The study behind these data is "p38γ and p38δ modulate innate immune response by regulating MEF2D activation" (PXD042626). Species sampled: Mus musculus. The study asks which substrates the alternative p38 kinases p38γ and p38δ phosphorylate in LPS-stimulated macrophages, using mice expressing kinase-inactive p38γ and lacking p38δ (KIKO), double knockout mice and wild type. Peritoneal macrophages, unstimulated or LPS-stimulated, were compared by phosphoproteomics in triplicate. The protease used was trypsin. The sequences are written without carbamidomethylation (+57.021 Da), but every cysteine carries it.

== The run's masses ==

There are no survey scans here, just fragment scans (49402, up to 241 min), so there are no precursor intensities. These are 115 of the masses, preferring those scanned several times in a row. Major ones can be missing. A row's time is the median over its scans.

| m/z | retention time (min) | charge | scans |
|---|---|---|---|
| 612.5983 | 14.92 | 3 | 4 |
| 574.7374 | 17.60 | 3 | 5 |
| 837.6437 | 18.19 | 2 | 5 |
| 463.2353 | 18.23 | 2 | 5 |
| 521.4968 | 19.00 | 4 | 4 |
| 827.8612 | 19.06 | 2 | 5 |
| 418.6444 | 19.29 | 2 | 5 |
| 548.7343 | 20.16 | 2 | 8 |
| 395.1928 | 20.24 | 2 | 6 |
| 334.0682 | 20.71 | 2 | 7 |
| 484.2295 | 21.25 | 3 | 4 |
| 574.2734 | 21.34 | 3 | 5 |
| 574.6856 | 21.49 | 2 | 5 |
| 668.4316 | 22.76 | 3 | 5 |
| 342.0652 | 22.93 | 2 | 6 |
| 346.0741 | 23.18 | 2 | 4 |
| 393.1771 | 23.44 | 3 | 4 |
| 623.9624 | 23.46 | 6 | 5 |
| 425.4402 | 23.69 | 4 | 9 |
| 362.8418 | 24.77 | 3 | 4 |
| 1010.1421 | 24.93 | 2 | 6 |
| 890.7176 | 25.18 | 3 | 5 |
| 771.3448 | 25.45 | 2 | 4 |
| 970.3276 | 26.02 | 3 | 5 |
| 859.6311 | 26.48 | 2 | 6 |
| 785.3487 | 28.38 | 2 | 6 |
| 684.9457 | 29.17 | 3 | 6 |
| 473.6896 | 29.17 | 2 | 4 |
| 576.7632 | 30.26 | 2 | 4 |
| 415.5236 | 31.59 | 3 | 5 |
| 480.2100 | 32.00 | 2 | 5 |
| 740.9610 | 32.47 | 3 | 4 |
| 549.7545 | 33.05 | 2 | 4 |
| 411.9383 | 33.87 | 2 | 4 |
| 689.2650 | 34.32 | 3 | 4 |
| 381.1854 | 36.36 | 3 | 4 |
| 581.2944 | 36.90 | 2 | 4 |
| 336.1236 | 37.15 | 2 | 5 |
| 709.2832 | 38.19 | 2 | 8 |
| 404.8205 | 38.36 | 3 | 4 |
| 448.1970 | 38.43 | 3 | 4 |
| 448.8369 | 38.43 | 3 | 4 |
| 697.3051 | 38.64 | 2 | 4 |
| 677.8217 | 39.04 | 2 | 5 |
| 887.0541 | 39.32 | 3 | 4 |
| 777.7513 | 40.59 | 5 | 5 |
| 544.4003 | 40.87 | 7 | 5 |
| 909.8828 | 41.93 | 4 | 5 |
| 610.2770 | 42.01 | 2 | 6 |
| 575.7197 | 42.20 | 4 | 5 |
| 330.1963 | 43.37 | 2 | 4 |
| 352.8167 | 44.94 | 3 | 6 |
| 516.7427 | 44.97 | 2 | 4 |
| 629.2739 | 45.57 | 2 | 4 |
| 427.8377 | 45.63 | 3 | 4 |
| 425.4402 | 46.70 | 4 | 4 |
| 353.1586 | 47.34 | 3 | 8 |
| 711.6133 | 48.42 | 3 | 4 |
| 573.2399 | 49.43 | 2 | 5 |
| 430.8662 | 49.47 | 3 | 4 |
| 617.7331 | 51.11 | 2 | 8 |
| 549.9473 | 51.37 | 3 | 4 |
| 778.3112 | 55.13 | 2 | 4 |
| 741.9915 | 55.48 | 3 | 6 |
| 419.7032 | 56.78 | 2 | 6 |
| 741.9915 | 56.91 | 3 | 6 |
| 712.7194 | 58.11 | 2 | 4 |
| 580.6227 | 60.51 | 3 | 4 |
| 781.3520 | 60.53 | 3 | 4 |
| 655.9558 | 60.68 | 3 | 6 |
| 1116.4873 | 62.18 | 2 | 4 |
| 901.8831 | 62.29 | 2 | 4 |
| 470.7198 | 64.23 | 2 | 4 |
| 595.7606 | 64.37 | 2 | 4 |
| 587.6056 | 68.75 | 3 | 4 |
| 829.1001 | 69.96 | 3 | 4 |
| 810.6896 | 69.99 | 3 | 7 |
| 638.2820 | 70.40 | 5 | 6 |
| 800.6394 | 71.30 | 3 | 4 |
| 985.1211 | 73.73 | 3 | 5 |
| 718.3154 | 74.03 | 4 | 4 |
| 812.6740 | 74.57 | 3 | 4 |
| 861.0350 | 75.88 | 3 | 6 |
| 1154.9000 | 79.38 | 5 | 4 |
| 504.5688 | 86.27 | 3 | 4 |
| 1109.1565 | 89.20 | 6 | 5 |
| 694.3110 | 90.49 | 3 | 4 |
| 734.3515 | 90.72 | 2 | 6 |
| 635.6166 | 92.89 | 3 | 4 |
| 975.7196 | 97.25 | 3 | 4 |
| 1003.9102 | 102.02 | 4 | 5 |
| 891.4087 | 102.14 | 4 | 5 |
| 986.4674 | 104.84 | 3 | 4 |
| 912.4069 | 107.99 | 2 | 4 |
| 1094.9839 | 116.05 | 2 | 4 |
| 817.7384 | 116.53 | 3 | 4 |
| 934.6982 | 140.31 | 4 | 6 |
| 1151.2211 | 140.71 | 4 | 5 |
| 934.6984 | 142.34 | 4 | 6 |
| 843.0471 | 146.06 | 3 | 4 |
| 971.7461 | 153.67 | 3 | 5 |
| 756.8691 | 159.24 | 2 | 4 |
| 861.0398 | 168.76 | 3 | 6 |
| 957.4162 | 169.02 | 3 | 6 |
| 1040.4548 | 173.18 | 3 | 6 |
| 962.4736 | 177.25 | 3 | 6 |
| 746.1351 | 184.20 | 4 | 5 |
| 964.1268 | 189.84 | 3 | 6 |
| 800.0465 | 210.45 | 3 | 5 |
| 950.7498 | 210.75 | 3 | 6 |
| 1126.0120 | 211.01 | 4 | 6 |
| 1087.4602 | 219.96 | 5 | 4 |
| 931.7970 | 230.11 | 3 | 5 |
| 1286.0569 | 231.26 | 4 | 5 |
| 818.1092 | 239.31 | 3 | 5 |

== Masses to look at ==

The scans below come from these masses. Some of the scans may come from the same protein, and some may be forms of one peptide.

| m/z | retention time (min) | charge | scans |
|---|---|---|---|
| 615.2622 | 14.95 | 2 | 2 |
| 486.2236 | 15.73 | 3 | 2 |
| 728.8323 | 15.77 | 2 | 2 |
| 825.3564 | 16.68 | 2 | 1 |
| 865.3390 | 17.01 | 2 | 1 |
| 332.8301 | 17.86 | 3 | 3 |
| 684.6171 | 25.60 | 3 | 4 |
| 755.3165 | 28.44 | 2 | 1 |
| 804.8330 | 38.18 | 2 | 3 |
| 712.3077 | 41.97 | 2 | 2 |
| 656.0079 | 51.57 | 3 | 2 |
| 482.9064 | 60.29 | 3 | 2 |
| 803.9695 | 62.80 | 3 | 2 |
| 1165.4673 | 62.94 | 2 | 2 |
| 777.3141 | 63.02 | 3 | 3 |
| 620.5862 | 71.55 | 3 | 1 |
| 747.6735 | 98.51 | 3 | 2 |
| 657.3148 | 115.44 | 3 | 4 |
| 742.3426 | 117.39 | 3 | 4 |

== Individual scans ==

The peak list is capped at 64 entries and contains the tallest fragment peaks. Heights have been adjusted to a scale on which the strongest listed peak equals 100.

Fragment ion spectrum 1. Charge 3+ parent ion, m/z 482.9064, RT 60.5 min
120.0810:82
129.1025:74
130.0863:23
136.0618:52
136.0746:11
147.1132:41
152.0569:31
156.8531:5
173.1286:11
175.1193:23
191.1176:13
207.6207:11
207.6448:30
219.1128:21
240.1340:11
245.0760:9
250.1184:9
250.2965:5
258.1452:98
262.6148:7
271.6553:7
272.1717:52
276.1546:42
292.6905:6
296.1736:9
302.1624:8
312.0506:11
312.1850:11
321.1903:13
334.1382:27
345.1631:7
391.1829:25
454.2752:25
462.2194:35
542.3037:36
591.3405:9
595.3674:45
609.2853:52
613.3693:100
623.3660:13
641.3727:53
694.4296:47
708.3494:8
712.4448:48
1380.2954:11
Peak annotations: 147.1132 (y1 +K) | 276.1546 (y2 +E) | 391.1829 (y3 +D) | 462.2194 (y4 +A) | 609.2853 (y5 +F) | 708.3494 (y6 +V) | 129.1025 (y1-H2O) | 130.0863 (y1-NH3) | 258.1452 (y2-H2O) | 542.3037 (b5-H3PO4) | 271.6553 (b5-H3PO4++) | 641.3727 (b6-H3PO4) | 321.1903 (b6-H3PO4++) | 191.1176 (int FA-CO) | 219.1128 (int FA) | 245.0760 (int DE) | 334.1382 (int FAD) | 120.0810 (F immonium)
Proposed peptide: TKRSS(+79.97)VVFADEK [0.50]; else TKRS(+79.97)SVVFADEK [0.30]; else T(+79.97)KRSSVVFADEK [0.20]
Protein: Dedicator of cytokinesis protein 2 (Dock2, Q8C3J5)

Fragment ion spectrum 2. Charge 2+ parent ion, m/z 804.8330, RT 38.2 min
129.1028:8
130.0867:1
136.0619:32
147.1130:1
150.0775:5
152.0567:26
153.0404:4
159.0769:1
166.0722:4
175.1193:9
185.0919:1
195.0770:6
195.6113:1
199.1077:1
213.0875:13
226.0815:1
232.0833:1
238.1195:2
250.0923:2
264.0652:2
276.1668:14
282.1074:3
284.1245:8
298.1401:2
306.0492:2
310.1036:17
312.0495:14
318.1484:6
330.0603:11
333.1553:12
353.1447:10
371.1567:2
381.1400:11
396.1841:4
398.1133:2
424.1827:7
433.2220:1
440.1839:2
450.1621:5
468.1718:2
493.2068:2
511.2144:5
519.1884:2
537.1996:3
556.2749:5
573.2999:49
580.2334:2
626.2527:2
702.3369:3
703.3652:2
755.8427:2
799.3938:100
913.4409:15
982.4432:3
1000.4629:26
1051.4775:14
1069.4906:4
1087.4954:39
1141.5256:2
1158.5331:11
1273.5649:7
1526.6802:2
Peak annotations: 175.1193 (y1 +R) | 276.1668 (y2 +T) | 573.2999 (y5 +PAE) | 702.3369 (y6 +E) | 799.3938 (y7 +P) | 913.4409 (y8 +N) | 1000.4629 (y9 +S) | 1087.4954 (y10 +S) | 1158.5331 (y11 +A) | 1273.5649 (y12 +D) | 556.2749 (y5-NH3) | 982.4432 (y9-H2O) | 1069.4906 (y10-H2O) | 1141.5256 (y11-NH3) | 238.1195 (b3-H3PO4) | 353.1447 (b4-H3PO4) | 424.1827 (b5-H3PO4) | 511.2144 (b6-H3PO4) | 755.8427 (precursor-H3PO4++) | 159.0769 (int AS) | 185.0919 (int PD-CO) | 213.0875 (int PD) | 284.1245 (int PDA) | 298.1401 (int EPA) | 371.1567 (int PDAS)
Proposed peptide: AS(+79.97)PDASSNPEPAETR [0.99]
Protein: Bridging integrator 2 (Bin2, D3Z6Q9)

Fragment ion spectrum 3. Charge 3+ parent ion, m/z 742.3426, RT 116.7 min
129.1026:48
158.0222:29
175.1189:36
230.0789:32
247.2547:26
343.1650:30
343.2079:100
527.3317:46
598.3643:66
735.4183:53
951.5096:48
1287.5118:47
Peak annotations: 175.1189 (y1 +R) | 343.2079 (y3 +PA) | 527.3317 (y5 +AI) | 598.3643 (y6 +A) | 735.4183 (y7 +H) | 951.5096 (y9 +SE)
Proposed peptide: KQEFMS(+79.97)DTNLSEHAAIPAR [0.55]; else KQEFMSDT(+79.97)NLSEHAAIPAR [0.30]; else none of these [0.15]
Protein: Dedicator of cytokinesis protein 2 (Dock2, Q8C3J5)

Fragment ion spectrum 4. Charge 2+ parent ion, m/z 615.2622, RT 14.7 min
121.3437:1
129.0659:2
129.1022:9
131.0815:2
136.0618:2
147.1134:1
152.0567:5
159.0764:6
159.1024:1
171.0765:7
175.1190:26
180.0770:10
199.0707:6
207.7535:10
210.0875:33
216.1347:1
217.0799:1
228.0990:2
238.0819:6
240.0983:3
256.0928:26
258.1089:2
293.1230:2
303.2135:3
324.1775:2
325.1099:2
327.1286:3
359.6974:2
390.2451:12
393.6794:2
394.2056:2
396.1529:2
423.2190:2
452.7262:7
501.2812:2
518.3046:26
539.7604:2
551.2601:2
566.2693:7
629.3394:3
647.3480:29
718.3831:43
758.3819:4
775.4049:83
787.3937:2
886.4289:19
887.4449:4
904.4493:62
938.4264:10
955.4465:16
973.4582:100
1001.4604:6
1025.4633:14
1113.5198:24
Peak annotations: 175.1190 (y1 +R) | 303.2135 (y2 +K) | 390.2451 (y3 +S) | 518.3046 (y4 +Q) | 647.3480 (y5 +E) | 324.1775 (y5++) | 718.3831 (y6 +A) | 359.6974 (y6++) | 775.4049 (y7 +G) | 904.4493 (y8 +E) | 452.7262 (y8++) | 159.0764 (b2 +AS) | 501.2812 (y4-NH3) | 629.3394 (y5-H2O) | 758.3819 (y7-NH3) | 228.0990 (b3-H3PO4) | 131.0815 (a2) | 566.2693 (precursor-H3PO4++) | 129.0659 (int GA) | 216.1347 (int SK) | 240.0983 (int EQ-H2O) | 258.1089 (int EQ)
Proposed peptide: ASS(+79.97)EGAEQSKR [0.98]
Protein: Bridging integrator 2 (Bin2, D3Z6Q9)

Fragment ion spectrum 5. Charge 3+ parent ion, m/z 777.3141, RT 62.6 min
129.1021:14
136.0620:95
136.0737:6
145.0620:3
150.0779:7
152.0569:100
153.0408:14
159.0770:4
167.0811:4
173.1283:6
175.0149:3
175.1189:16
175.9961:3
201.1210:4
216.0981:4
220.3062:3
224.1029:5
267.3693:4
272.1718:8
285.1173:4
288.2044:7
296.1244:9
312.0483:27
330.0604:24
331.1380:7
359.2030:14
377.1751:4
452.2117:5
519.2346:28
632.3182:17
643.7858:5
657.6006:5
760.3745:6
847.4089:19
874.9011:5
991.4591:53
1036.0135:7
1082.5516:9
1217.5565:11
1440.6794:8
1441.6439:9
Peak annotations: 175.1189 (y1 +R) | 272.1718 (y2 +P) | 359.2030 (y3 +S) | 519.2346 (y4 +C) | 632.3182 (y5 +L) | 760.3745 (y6 +Q) | 847.4089 (y7 +S) | 991.4591 (y9 +GS) | 1217.5565 (y11 +PE) | 159.0770 (b2 +AS) | 216.0981 (b3 +G) | 285.1173 (b4-H2O)
Proposed peptide: ASGSGSCNAPGS(+79.97)PEGSSQLCSPR [0.85]; else ASGS(+79.97)GSCNAPGSPEGSSQLCSPR [0.10]; else ASGSGS(+79.97)CNAPGSPEGSSQLCSPR [0.05]
Protein: Bridging integrator 2 (Bin2, D3Z6Q9)

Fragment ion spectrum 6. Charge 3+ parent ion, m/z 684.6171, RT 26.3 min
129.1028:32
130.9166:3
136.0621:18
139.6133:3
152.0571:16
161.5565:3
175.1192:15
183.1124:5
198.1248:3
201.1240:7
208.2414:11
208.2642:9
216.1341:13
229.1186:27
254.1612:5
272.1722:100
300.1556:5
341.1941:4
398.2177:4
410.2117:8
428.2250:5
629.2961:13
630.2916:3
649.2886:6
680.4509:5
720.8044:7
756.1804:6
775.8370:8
Peak annotations: 175.1192 (y1 +R) | 272.1722 (y2 +P) | 229.1186 (b2 +ID) | 300.1556 (b3 +A) | 254.1612 (y2-H2O) | 341.1941 (y3-H3PO4) | 428.2250 (y4-H3PO4) | 629.2961 (y6-H3PO4) | 201.1240 (a2) | 198.1248 (int SK-H2O) | 216.1341 (int SK)
Proposed peptide: IDASKNEEDEGHSNSS(+79.97)PR [0.90]
Protein: Heterogeneous nuclear ribonucleoprotein D0 (Hnrnpd, Q60668)

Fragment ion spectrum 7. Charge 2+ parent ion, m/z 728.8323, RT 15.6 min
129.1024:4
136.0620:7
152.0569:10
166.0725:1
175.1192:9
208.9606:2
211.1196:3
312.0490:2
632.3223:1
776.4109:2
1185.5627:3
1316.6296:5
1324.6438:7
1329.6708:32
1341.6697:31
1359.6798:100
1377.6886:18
Peak annotations: 175.1192 (y1 +R) | 211.1196 (b2-NH3)
Proposed peptide: ARASS(+79.97)EGAEQSKR [0.20]; else ARASSEGAEQS(+79.97)KR [0.20]; else ARAS(+79.97)SEGAEQSKR [0.15]; else none of these [0.45]
Protein: Bridging integrator 2 (Bin2, D3Z6Q9), if the peptide is right

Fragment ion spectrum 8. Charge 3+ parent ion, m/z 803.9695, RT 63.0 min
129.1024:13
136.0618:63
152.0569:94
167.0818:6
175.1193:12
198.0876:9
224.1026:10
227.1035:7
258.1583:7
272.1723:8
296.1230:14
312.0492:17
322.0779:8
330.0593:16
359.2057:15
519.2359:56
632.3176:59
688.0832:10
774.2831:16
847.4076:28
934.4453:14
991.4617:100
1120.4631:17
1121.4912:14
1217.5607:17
Peak annotations: 175.1193 (y1 +R) | 272.1723 (y2 +P) | 359.2057 (y3 +S) | 519.2359 (y4 +C) | 632.3176 (y5 +L) | 847.4076 (y7 +SQ) | 934.4453 (y8 +S) | 991.4617 (y9 +G) | 1217.5607 (y11 +PE) | 198.0876 (b3-H3PO4) | 774.2831 (b9-H3PO4) | 227.1035 (int PE) | 322.0779 (int PGS(+79.97))
Proposed peptide: AS(+79.97)GSGSCNAPGS(+79.97)PEGSSQLCSPR [0.35]; else ASGSGS(+79.97)CNAPGS(+79.97)PEGSSQLCSPR [0.35]; else ASGS(+79.97)GSCNAPGS(+79.97)PEGSSQLCSPR [0.30]
Protein: Bridging integrator 2 (Bin2, D3Z6Q9)

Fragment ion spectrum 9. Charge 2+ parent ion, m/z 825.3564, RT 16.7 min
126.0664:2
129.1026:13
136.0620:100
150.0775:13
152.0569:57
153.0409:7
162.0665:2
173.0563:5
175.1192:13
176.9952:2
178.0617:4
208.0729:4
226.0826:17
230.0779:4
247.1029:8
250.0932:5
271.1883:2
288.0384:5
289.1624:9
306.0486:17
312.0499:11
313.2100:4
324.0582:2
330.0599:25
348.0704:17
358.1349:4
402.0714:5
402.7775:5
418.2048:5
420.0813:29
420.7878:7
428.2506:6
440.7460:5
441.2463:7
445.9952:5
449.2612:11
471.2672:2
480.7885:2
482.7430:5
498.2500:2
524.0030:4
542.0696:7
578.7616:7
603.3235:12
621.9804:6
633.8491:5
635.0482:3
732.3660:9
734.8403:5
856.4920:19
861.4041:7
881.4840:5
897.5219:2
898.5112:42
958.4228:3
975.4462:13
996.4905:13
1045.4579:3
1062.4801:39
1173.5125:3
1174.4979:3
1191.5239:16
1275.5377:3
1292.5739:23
Peak annotations: 175.1192 (y1 +R) | 289.1624 (y2 +N) | 418.2048 (y3 +E) | 603.3235 (y5 +GK) | 732.3660 (y6 +E) | 861.4041 (y7 +E) | 975.4462 (y8 +N) | 1062.4801 (y9 +S) | 1191.5239 (y10 +E) | 1292.5739 (y11 +T) | 173.0563 (b2 +DG) | 230.0779 (b3 +G) | 358.1349 (b4 +Q) | 958.4228 (y8-NH3) | 1045.4579 (y9-NH3) | 1173.5125 (y10-H2O) | 1174.4979 (y10-NH3) | 1275.5377 (y11-NH3)
Proposed peptide: DGGQTESNEEGKENR [0.99]
Protein: Ubiquitin-associated protein 2-like (Ubap2l, Q80X50)

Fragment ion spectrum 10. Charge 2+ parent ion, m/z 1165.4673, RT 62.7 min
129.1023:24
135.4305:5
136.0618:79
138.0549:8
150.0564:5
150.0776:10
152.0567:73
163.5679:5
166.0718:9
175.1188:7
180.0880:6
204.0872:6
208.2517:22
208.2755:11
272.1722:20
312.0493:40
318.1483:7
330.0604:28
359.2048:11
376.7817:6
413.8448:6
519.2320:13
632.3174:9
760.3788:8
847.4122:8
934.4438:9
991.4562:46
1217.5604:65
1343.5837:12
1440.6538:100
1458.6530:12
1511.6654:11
Same neutral mass as scan 5, at another charge and at about the same time. Shared peaks include scan 5's y2, y3, y4, y5, y6, y7, y9 and y11.
Peak annotations: 175.1188 (y1 +R) | 272.1722 (y2 +P) | 359.2048 (y3 +S) | 519.2320 (y4 +C) | 632.3174 (y5 +L) | 760.3788 (y6 +Q) | 847.4122 (y7 +S) | 934.4438 (y8 +S) | 991.4562 (y9 +G) | 1217.5604 (y11 +PE) | 1440.6538 (y14-H3PO4)
Proposed peptide: ASGSGSCNAPGS(+79.97)PEGSSQLCSPR [0.90]
Protein: Bridging integrator 2 (Bin2, D3Z6Q9)

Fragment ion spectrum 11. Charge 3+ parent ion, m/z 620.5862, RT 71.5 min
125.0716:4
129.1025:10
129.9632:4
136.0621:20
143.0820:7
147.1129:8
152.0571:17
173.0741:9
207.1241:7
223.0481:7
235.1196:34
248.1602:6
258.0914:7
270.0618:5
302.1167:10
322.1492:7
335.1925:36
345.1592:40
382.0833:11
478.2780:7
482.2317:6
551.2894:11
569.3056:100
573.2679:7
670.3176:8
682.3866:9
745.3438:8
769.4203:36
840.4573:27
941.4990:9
Peak annotations: no assignments
Proposed peptide: unknown

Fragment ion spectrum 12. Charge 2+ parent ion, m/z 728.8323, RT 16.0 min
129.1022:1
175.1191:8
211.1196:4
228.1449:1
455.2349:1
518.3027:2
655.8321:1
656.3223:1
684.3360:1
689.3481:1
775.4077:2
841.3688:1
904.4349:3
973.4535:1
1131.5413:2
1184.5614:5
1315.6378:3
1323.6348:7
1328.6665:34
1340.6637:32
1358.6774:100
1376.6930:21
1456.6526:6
Against scan 4, the neutral mass is about 227.14 Da heavier. The peaks in common include that scan's y1, y4, y7 and y8.
Peak annotations: 175.1191 (y1 +R) | 518.3027 (y4 +QSK) | 775.4077 (y7 +GAE) | 904.4349 (y8 +E) | 228.1449 (b2 +AR) | 973.4535 (y9-H3PO4) | 1131.5413 (y11-H3PO4) | 211.1196 (b2-NH3) | 455.2349 (b5-H3PO4) | 841.3688 (b9-H3PO4) | 1184.5614 (b12-H3PO4) | 1456.6526 (precursor)
Proposed peptide: ARASS(+79.97)EGAEQSKR [0.65]; else ARAS(+79.97)SEGAEQSKR [0.25]
Protein: Bridging integrator 2 (Bin2, D3Z6Q9)

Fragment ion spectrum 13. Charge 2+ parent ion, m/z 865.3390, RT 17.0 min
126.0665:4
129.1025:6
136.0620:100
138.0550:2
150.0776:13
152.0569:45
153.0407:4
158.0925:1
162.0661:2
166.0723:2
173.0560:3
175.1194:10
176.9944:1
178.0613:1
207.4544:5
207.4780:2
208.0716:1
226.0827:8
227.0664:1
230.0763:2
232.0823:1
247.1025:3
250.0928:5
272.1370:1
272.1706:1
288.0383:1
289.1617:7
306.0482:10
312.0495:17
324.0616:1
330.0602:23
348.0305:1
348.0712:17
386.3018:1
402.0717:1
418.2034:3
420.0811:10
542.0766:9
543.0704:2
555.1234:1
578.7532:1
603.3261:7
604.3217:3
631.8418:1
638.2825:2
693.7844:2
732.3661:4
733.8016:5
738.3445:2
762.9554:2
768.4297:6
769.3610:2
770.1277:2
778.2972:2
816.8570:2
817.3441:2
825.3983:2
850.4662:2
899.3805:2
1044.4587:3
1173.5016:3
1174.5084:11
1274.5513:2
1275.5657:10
Relative to scan 9, the neutral mass is about 79.97 Da heavier. The peaks in common include that scan's b2, b3, y1, y2, y3, y5 and y6.
Peak annotations: 175.1194 (y1 +R) | 289.1617 (y2 +N) | 418.2034 (y3 +E) | 603.3261 (y5 +GK) | 732.3661 (y6 +E) | 173.0560 (b2 +DG) | 230.0763 (b3 +G) | 158.0925 (y1-NH3) | 272.1370 (y2-NH3) | 1044.4587 (y9-H3PO4) | 1173.5016 (y10-H3PO4) | 1274.5513 (y11-H3PO4)
Proposed peptide: DGGQTES(+79.97)NEEGKENR [0.70]; else DGGQT(+79.97)ESNEEGKENR [0.20]
Protein: Ubiquitin-associated protein 2-like (Ubap2l, Q80X50)

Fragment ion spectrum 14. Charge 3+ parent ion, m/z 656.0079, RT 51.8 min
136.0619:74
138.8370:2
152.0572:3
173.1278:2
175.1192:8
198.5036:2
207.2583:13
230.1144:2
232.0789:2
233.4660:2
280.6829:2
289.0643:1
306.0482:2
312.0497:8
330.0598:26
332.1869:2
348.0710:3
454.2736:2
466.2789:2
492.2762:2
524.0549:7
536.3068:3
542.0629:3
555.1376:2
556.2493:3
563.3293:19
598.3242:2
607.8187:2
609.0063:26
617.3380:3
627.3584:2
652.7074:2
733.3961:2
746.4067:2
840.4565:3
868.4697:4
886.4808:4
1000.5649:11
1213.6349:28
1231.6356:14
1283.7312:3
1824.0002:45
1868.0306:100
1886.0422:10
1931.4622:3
Peak annotations: 175.1192 (y1 +R) | 466.2789 (y4 +PPP) | 563.3293 (y5 +P) | 1000.5649 (y9) | 536.3068 (y10++ +A) | 230.1144 (b3 +AAS) | 627.3584 (b6 +IQR) | 886.4808 (y8-NH3) | 492.2762 (y9-NH3++) | 868.4697 (b9-H3PO4)
Proposed peptide: AASIQRTS(+79.97)APPSRPPPPR [0.55]; else AASIQRT(+79.97)SAPPSRPPPPR [0.35]
Protein: Bridging integrator 2 (Bin2, D3Z6Q9)

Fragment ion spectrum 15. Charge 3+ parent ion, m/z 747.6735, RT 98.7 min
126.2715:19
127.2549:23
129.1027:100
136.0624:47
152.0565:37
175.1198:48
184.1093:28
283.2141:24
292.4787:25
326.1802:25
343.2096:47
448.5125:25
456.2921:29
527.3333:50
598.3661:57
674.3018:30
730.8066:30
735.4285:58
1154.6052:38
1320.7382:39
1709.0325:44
Peak annotations: 175.1198 (y1 +R) | 343.2096 (y3 +PA) | 456.2921 (y4 +I) | 527.3333 (y5 +A) | 598.3661 (y6 +A) | 735.4285 (y7 +H) | 326.1802 (y3-NH3)
Proposed peptide: KQEFM(+15.99)SDTNLS(+79.97)EHAAIPAR [0.60]; else KQEFM(+15.99)S(+79.97)DTNLSEHAAIPAR [0.20]; else KQEFM(+15.99)SDT(+79.97)NLSEHAAIPAR [0.10]
Protein: Dedicator of cytokinesis protein 2 (Dock2, Q8C3J5)

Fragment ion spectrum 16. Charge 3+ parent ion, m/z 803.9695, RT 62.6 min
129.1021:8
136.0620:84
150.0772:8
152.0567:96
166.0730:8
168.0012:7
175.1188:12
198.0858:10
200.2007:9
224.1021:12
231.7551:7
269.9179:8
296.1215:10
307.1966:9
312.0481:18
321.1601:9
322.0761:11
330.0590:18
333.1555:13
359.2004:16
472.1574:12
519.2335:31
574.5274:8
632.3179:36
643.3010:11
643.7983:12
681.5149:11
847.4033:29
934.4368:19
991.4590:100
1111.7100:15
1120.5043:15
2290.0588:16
Peak annotations: 175.1188 (y1 +R) | 359.2004 (y3 +SP) | 519.2335 (y4 +C) | 632.3179 (y5 +L) | 847.4033 (y7 +SQ) | 934.4368 (y8 +S) | 991.4590 (y9 +G) | 1120.5043 (y10 +E) | 643.7983 (y12-H3PO4++) | 198.0858 (b3-H3PO4) | 322.0761 (int PGS(+79.97))
Proposed peptide: AS(+79.97)GSGSCNAPGS(+79.97)PEGSSQLCSPR [0.30]; else ASGSGS(+79.97)CNAPGS(+79.97)PEGSSQLCSPR [0.30]; else ASGS(+79.97)GSCNAPGS(+79.97)PEGSSQLCSPR [0.25]; else none of these [0.15]
Protein: Bridging integrator 2 (Bin2, D3Z6Q9)

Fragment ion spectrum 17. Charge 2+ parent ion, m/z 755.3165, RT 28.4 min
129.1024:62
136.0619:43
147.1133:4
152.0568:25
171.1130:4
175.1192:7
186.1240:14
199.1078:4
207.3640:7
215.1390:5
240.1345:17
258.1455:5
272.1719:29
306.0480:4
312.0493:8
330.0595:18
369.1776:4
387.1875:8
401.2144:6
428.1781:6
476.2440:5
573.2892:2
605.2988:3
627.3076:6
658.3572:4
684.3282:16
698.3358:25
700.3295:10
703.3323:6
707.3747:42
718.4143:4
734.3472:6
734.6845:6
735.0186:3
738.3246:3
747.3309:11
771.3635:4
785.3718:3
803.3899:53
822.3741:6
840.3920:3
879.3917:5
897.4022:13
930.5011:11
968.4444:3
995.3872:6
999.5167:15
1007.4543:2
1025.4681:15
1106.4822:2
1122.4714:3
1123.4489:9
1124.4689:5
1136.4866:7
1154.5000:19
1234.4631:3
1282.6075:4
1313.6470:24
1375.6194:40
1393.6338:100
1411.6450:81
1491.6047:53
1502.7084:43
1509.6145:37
Peak annotations: 175.1192 (y1 +R) | 272.1719 (y2 +P) | 401.2144 (y3 +E) | 627.3076 (y5 +PE) | 684.3282 (y6 +G) | 771.3635 (y7 +S) | 995.3872 (y9 +GS(+79.97)) | 1123.4489 (y11 +GA) | 258.1455 (b2 +EK) | 387.1875 (b3 +E) | 840.3920 (y8-H3PO4) | 897.4022 (y9-H3PO4) | 968.4444 (y10-H3PO4) | 1025.4681 (y11-H3PO4) | 1154.5000 (y12-H3PO4) | 1234.4631 (y12-H2O) | 1282.6075 (y13-H3PO4) | 240.1345 (b2-H2O) | 369.1776 (b3-H2O) | 1509.6145 (precursor)
Proposed peptide: EKEGAGS(+79.97)SGPEEPR [0.90]; else EKEGAGSS(+79.97)GPEEPR [0.05]
Protein: Bridging integrator 2 (Bin2, D3Z6Q9)

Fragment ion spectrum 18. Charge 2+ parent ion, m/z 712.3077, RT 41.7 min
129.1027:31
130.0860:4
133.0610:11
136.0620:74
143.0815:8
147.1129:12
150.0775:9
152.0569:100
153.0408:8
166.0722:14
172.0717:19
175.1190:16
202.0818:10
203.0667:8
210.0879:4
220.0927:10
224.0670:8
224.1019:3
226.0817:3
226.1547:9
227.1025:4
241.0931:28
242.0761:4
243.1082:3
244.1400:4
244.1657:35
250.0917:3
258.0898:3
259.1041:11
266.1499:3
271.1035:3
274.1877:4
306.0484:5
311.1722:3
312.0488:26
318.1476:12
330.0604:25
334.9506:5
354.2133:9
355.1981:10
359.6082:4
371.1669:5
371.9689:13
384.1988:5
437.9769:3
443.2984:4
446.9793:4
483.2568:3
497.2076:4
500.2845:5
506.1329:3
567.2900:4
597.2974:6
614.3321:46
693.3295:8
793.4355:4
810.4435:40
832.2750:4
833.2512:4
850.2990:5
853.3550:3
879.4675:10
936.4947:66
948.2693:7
Peak annotations: 147.1129 (y1 +K) | 244.1657 (y2 +P) | 500.2845 (y4 +QQ) | 614.3321 (y5 +N) | 810.4435 (y7 +PV) | 172.0717 (b2 +NG) | 259.1041 (b3 +S) | 129.1027 (y1-H2O) | 130.0860 (y1-NH3) | 226.1547 (y2-H2O) | 354.2133 (y3-H2O) | 355.1981 (y3-NH3) | 483.2568 (y4-NH3) | 597.2974 (y5-NH3) | 879.4675 (y8-H3PO4) | 936.4947 (y9-H3PO4) | 241.0931 (b3-H2O) | 242.0761 (b3-NH3) | 311.1722 (int PVN) | 371.1669 (int NQQ) | 567.2900 (int PVNQQ)
Proposed peptide: NGSMGS(+79.97)PVNQQPK [0.99]
Protein: Protein FAM219A (Fam219a, Q9D772)

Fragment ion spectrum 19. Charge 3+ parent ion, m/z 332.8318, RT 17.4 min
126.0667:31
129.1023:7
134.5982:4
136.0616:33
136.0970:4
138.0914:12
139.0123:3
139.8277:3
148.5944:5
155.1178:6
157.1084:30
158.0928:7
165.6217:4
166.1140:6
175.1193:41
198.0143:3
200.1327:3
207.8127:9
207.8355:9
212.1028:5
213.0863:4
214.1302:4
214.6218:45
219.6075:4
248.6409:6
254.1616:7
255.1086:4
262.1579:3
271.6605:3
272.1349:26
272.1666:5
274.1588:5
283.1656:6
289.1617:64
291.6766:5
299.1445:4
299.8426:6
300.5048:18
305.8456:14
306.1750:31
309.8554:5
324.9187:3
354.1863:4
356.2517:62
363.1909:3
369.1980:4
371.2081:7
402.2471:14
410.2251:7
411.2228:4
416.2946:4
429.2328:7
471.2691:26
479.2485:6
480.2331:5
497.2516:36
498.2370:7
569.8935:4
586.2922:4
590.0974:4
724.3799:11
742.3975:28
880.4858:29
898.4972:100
Peak annotations: no assignments
Proposed peptide: no confident match

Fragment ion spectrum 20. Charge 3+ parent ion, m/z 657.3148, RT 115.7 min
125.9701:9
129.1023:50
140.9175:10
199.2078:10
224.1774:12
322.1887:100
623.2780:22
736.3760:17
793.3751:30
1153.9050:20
Peak annotations: 322.1887 (y2 +FR) | 623.2780 (y5 +EGD) | 736.3760 (y6 +L) | 793.3751 (y7 +G) | 224.1774 (b2-H2O)
Proposed peptide: KLEPAS(+79.97)KEDVGLEGDFR [0.90]
Protein: Tyrosine-protein kinase Fgr (Fgr, P14234)

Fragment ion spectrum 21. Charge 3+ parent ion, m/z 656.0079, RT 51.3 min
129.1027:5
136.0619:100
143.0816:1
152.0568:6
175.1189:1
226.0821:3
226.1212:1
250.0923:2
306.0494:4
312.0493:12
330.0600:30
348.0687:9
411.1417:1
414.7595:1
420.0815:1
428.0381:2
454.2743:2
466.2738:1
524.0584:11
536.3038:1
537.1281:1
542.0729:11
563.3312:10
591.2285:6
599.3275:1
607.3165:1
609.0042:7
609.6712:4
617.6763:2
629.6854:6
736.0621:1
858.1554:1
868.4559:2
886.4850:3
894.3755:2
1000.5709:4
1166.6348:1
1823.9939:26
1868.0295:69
Peak annotations: 175.1189 (y1 +R) | 466.2738 (y4 +PPP) | 563.3312 (y5 +P) | 1000.5709 (y9) | 536.3038 (y10++ +A) | 143.0816 (b2 +AA) | 886.4850 (y8-NH3) | 868.4559 (b9-H3PO4)
Proposed peptide: AAS(+79.97)IQRTSAPPSRPPPPR [0.45]; else AASIQRTS(+79.97)APPSRPPPPR [0.30]; else AASIQRT(+79.97)SAPPSRPPPPR [0.15]
Protein: Bridging integrator 2 (Bin2, D3Z6Q9)

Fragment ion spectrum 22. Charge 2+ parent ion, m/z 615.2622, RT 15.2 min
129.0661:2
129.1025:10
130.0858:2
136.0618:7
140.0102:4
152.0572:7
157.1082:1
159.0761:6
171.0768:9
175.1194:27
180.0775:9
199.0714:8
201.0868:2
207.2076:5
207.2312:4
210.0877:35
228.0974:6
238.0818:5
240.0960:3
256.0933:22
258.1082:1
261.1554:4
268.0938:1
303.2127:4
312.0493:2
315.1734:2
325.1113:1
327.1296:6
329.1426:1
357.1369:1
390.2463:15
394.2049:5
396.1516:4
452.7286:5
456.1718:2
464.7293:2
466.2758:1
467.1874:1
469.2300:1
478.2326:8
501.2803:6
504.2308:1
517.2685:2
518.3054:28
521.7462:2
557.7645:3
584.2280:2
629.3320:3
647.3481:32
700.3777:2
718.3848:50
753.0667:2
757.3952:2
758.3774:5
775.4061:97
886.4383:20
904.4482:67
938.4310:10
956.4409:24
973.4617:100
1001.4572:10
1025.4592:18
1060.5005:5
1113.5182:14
The same precursor as scan 4 and at about the same time. Recurring here: that scan's y2, y3, y4, y5, y6, y7, y8 and y8++.
Peak annotations: 175.1194 (y1 +R) | 303.2127 (y2 +K) | 390.2463 (y3 +S) | 518.3054 (y4 +Q) | 647.3481 (y5 +E) | 718.3848 (y6 +A) | 775.4061 (y7 +G) | 904.4482 (y8 +E) | 452.7286 (y8++) | 159.0761 (b2 +AS) | 157.1082 (y1-H2O) | 501.2803 (y4-NH3) | 629.3320 (y5-H2O) | 315.1734 (y5-H2O++) | 700.3777 (y6-H2O) | 757.3952 (y7-H2O) | 758.3774 (y7-NH3) | 886.4383 (y8-H2O) | 973.4617 (y9-H3PO4) | 1060.5005 (y10-H3PO4) | 228.0974 (b3-H3PO4) | 357.1369 (b4-H3PO4) | 129.0661 (int GA) | 201.0868 (int AE) | 240.0960 (int EQ-H2O) | 258.1082 (int EQ)
Proposed peptide: ASS(+79.97)EGAEQSKR [0.98]
Protein: Bridging integrator 2 (Bin2, D3Z6Q9)

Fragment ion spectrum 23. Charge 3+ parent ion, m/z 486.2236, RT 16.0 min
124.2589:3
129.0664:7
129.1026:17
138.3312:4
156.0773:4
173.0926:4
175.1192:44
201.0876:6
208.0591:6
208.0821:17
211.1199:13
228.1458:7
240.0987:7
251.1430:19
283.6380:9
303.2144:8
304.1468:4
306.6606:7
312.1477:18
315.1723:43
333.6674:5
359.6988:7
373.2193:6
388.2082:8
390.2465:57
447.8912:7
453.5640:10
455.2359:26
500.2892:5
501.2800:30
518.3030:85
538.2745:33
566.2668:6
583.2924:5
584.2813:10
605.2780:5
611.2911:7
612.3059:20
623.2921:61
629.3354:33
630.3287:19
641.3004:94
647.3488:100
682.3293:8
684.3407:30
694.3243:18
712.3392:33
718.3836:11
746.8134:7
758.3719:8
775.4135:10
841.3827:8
Peak annotations: 175.1192 (y1 +R) | 303.2144 (y2 +K) | 390.2465 (y3 +S) | 518.3030 (y4 +Q) | 647.3488 (y5 +E) | 718.3836 (y6 +A) | 359.6988 (y6++) | 775.4135 (y7 +G) | 388.2082 (y7++) | 228.1458 (b2 +AR) | 373.2193 (y3-NH3) | 500.2892 (y4-H2O) | 501.2800 (y4-NH3) | 251.1430 (y4-NH3++) | 629.3354 (y5-H2O) | 630.3287 (y5-NH3) | 315.1723 (y5-H2O++) | 758.3719 (y7-NH3) | 566.2668 (y11-H3PO4++) | 211.1199 (b2-NH3) | 455.2359 (b5-H3PO4) | 584.2813 (b6-H3PO4) | 641.3004 (b7-H3PO4) | 712.3392 (b8-H3PO4) | 841.3827 (b9-H3PO4) | 453.5640 (precursor-H3PO4+++) | 129.0664 (int GA) | 173.0926 (int AE-CO) | 201.0876 (int AE)
Proposed peptide: ARASS(+79.97)EGAEQSKR [0.50]; else ARAS(+79.97)SEGAEQSKR [0.50]
Protein: Bridging integrator 2 (Bin2, D3Z6Q9)

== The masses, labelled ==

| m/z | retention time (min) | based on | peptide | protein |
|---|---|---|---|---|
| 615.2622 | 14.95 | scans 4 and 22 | ASS(+79.97)EGAEQSKR | Bin2 |
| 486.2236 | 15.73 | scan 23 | ARASS(+79.97)EGAEQSKR (site uncertain) | Bin2 |
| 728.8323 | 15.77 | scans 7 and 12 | ARASS(+79.97)EGAEQSKR (site uncertain) | Bin2 |
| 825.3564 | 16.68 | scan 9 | DGGQTESNEEGKENR | Ubap2l |
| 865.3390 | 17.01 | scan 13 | DGGQTES(+79.97)NEEGKENR (site uncertain) | Ubap2l |
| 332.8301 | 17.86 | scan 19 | unassigned | - |
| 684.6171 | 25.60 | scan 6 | IDASKNEEDEGHSNSS(+79.97)PR | Hnrnpd |
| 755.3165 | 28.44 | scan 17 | EKEGAGS(+79.97)SGPEEPR (site uncertain) | Bin2 |
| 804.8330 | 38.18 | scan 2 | AS(+79.97)PDASSNPEPAETR | Bin2 |
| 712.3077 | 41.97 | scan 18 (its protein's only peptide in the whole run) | NGSMGS(+79.97)PVNQQPK | Fam219a (rests on one peptide) |
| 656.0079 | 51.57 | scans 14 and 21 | AASIQRTS(+79.97)APPSRPPPPR (site uncertain) | Bin2 |
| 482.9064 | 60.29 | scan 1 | TKRSS(+79.97)VVFADEK (site uncertain) | Dock2 |
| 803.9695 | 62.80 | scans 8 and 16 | AS(+79.97)GSGSCNAPGS(+79.97)PEGSSQLCSPR (site uncertain) | Bin2 |
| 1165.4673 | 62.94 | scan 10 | ASGSGSCNAPGS(+79.97)PEGSSQLCSPR | Bin2 |
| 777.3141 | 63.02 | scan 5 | ASGSGSCNAPGS(+79.97)PEGSSQLCSPR (site uncertain) | Bin2 |
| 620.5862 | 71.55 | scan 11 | unassigned | - |
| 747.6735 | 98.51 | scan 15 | KQEFM(+15.99)SDTNLS(+79.97)EHAAIPAR (site uncertain) | Dock2 |
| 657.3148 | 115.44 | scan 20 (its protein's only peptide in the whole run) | KLEPAS(+79.97)KEDVGLEGDFR | Fgr (rests on one peptide) |
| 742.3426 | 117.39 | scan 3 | KQEFMS(+79.97)DTNLSEHAAIPAR (site uncertain) | Dock2 |

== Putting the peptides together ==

- Scans 1, 3 and 15: 2 peptides of Dedicator of cytokinesis protein 2 (Dock2, Q8C3J5). These scans cover residues 1700-1711 and 1724-1742 of its 1828 residues.
- Scans 2, 4, 5, 8, 10, 12, 14, 16, 17, 21, 22 and 23: 6 peptides of Bridging integrator 2 (Bin2, D3Z6Q9). These scans cover residues 388-470 of its 489 residues. Scan 7 may belong here too.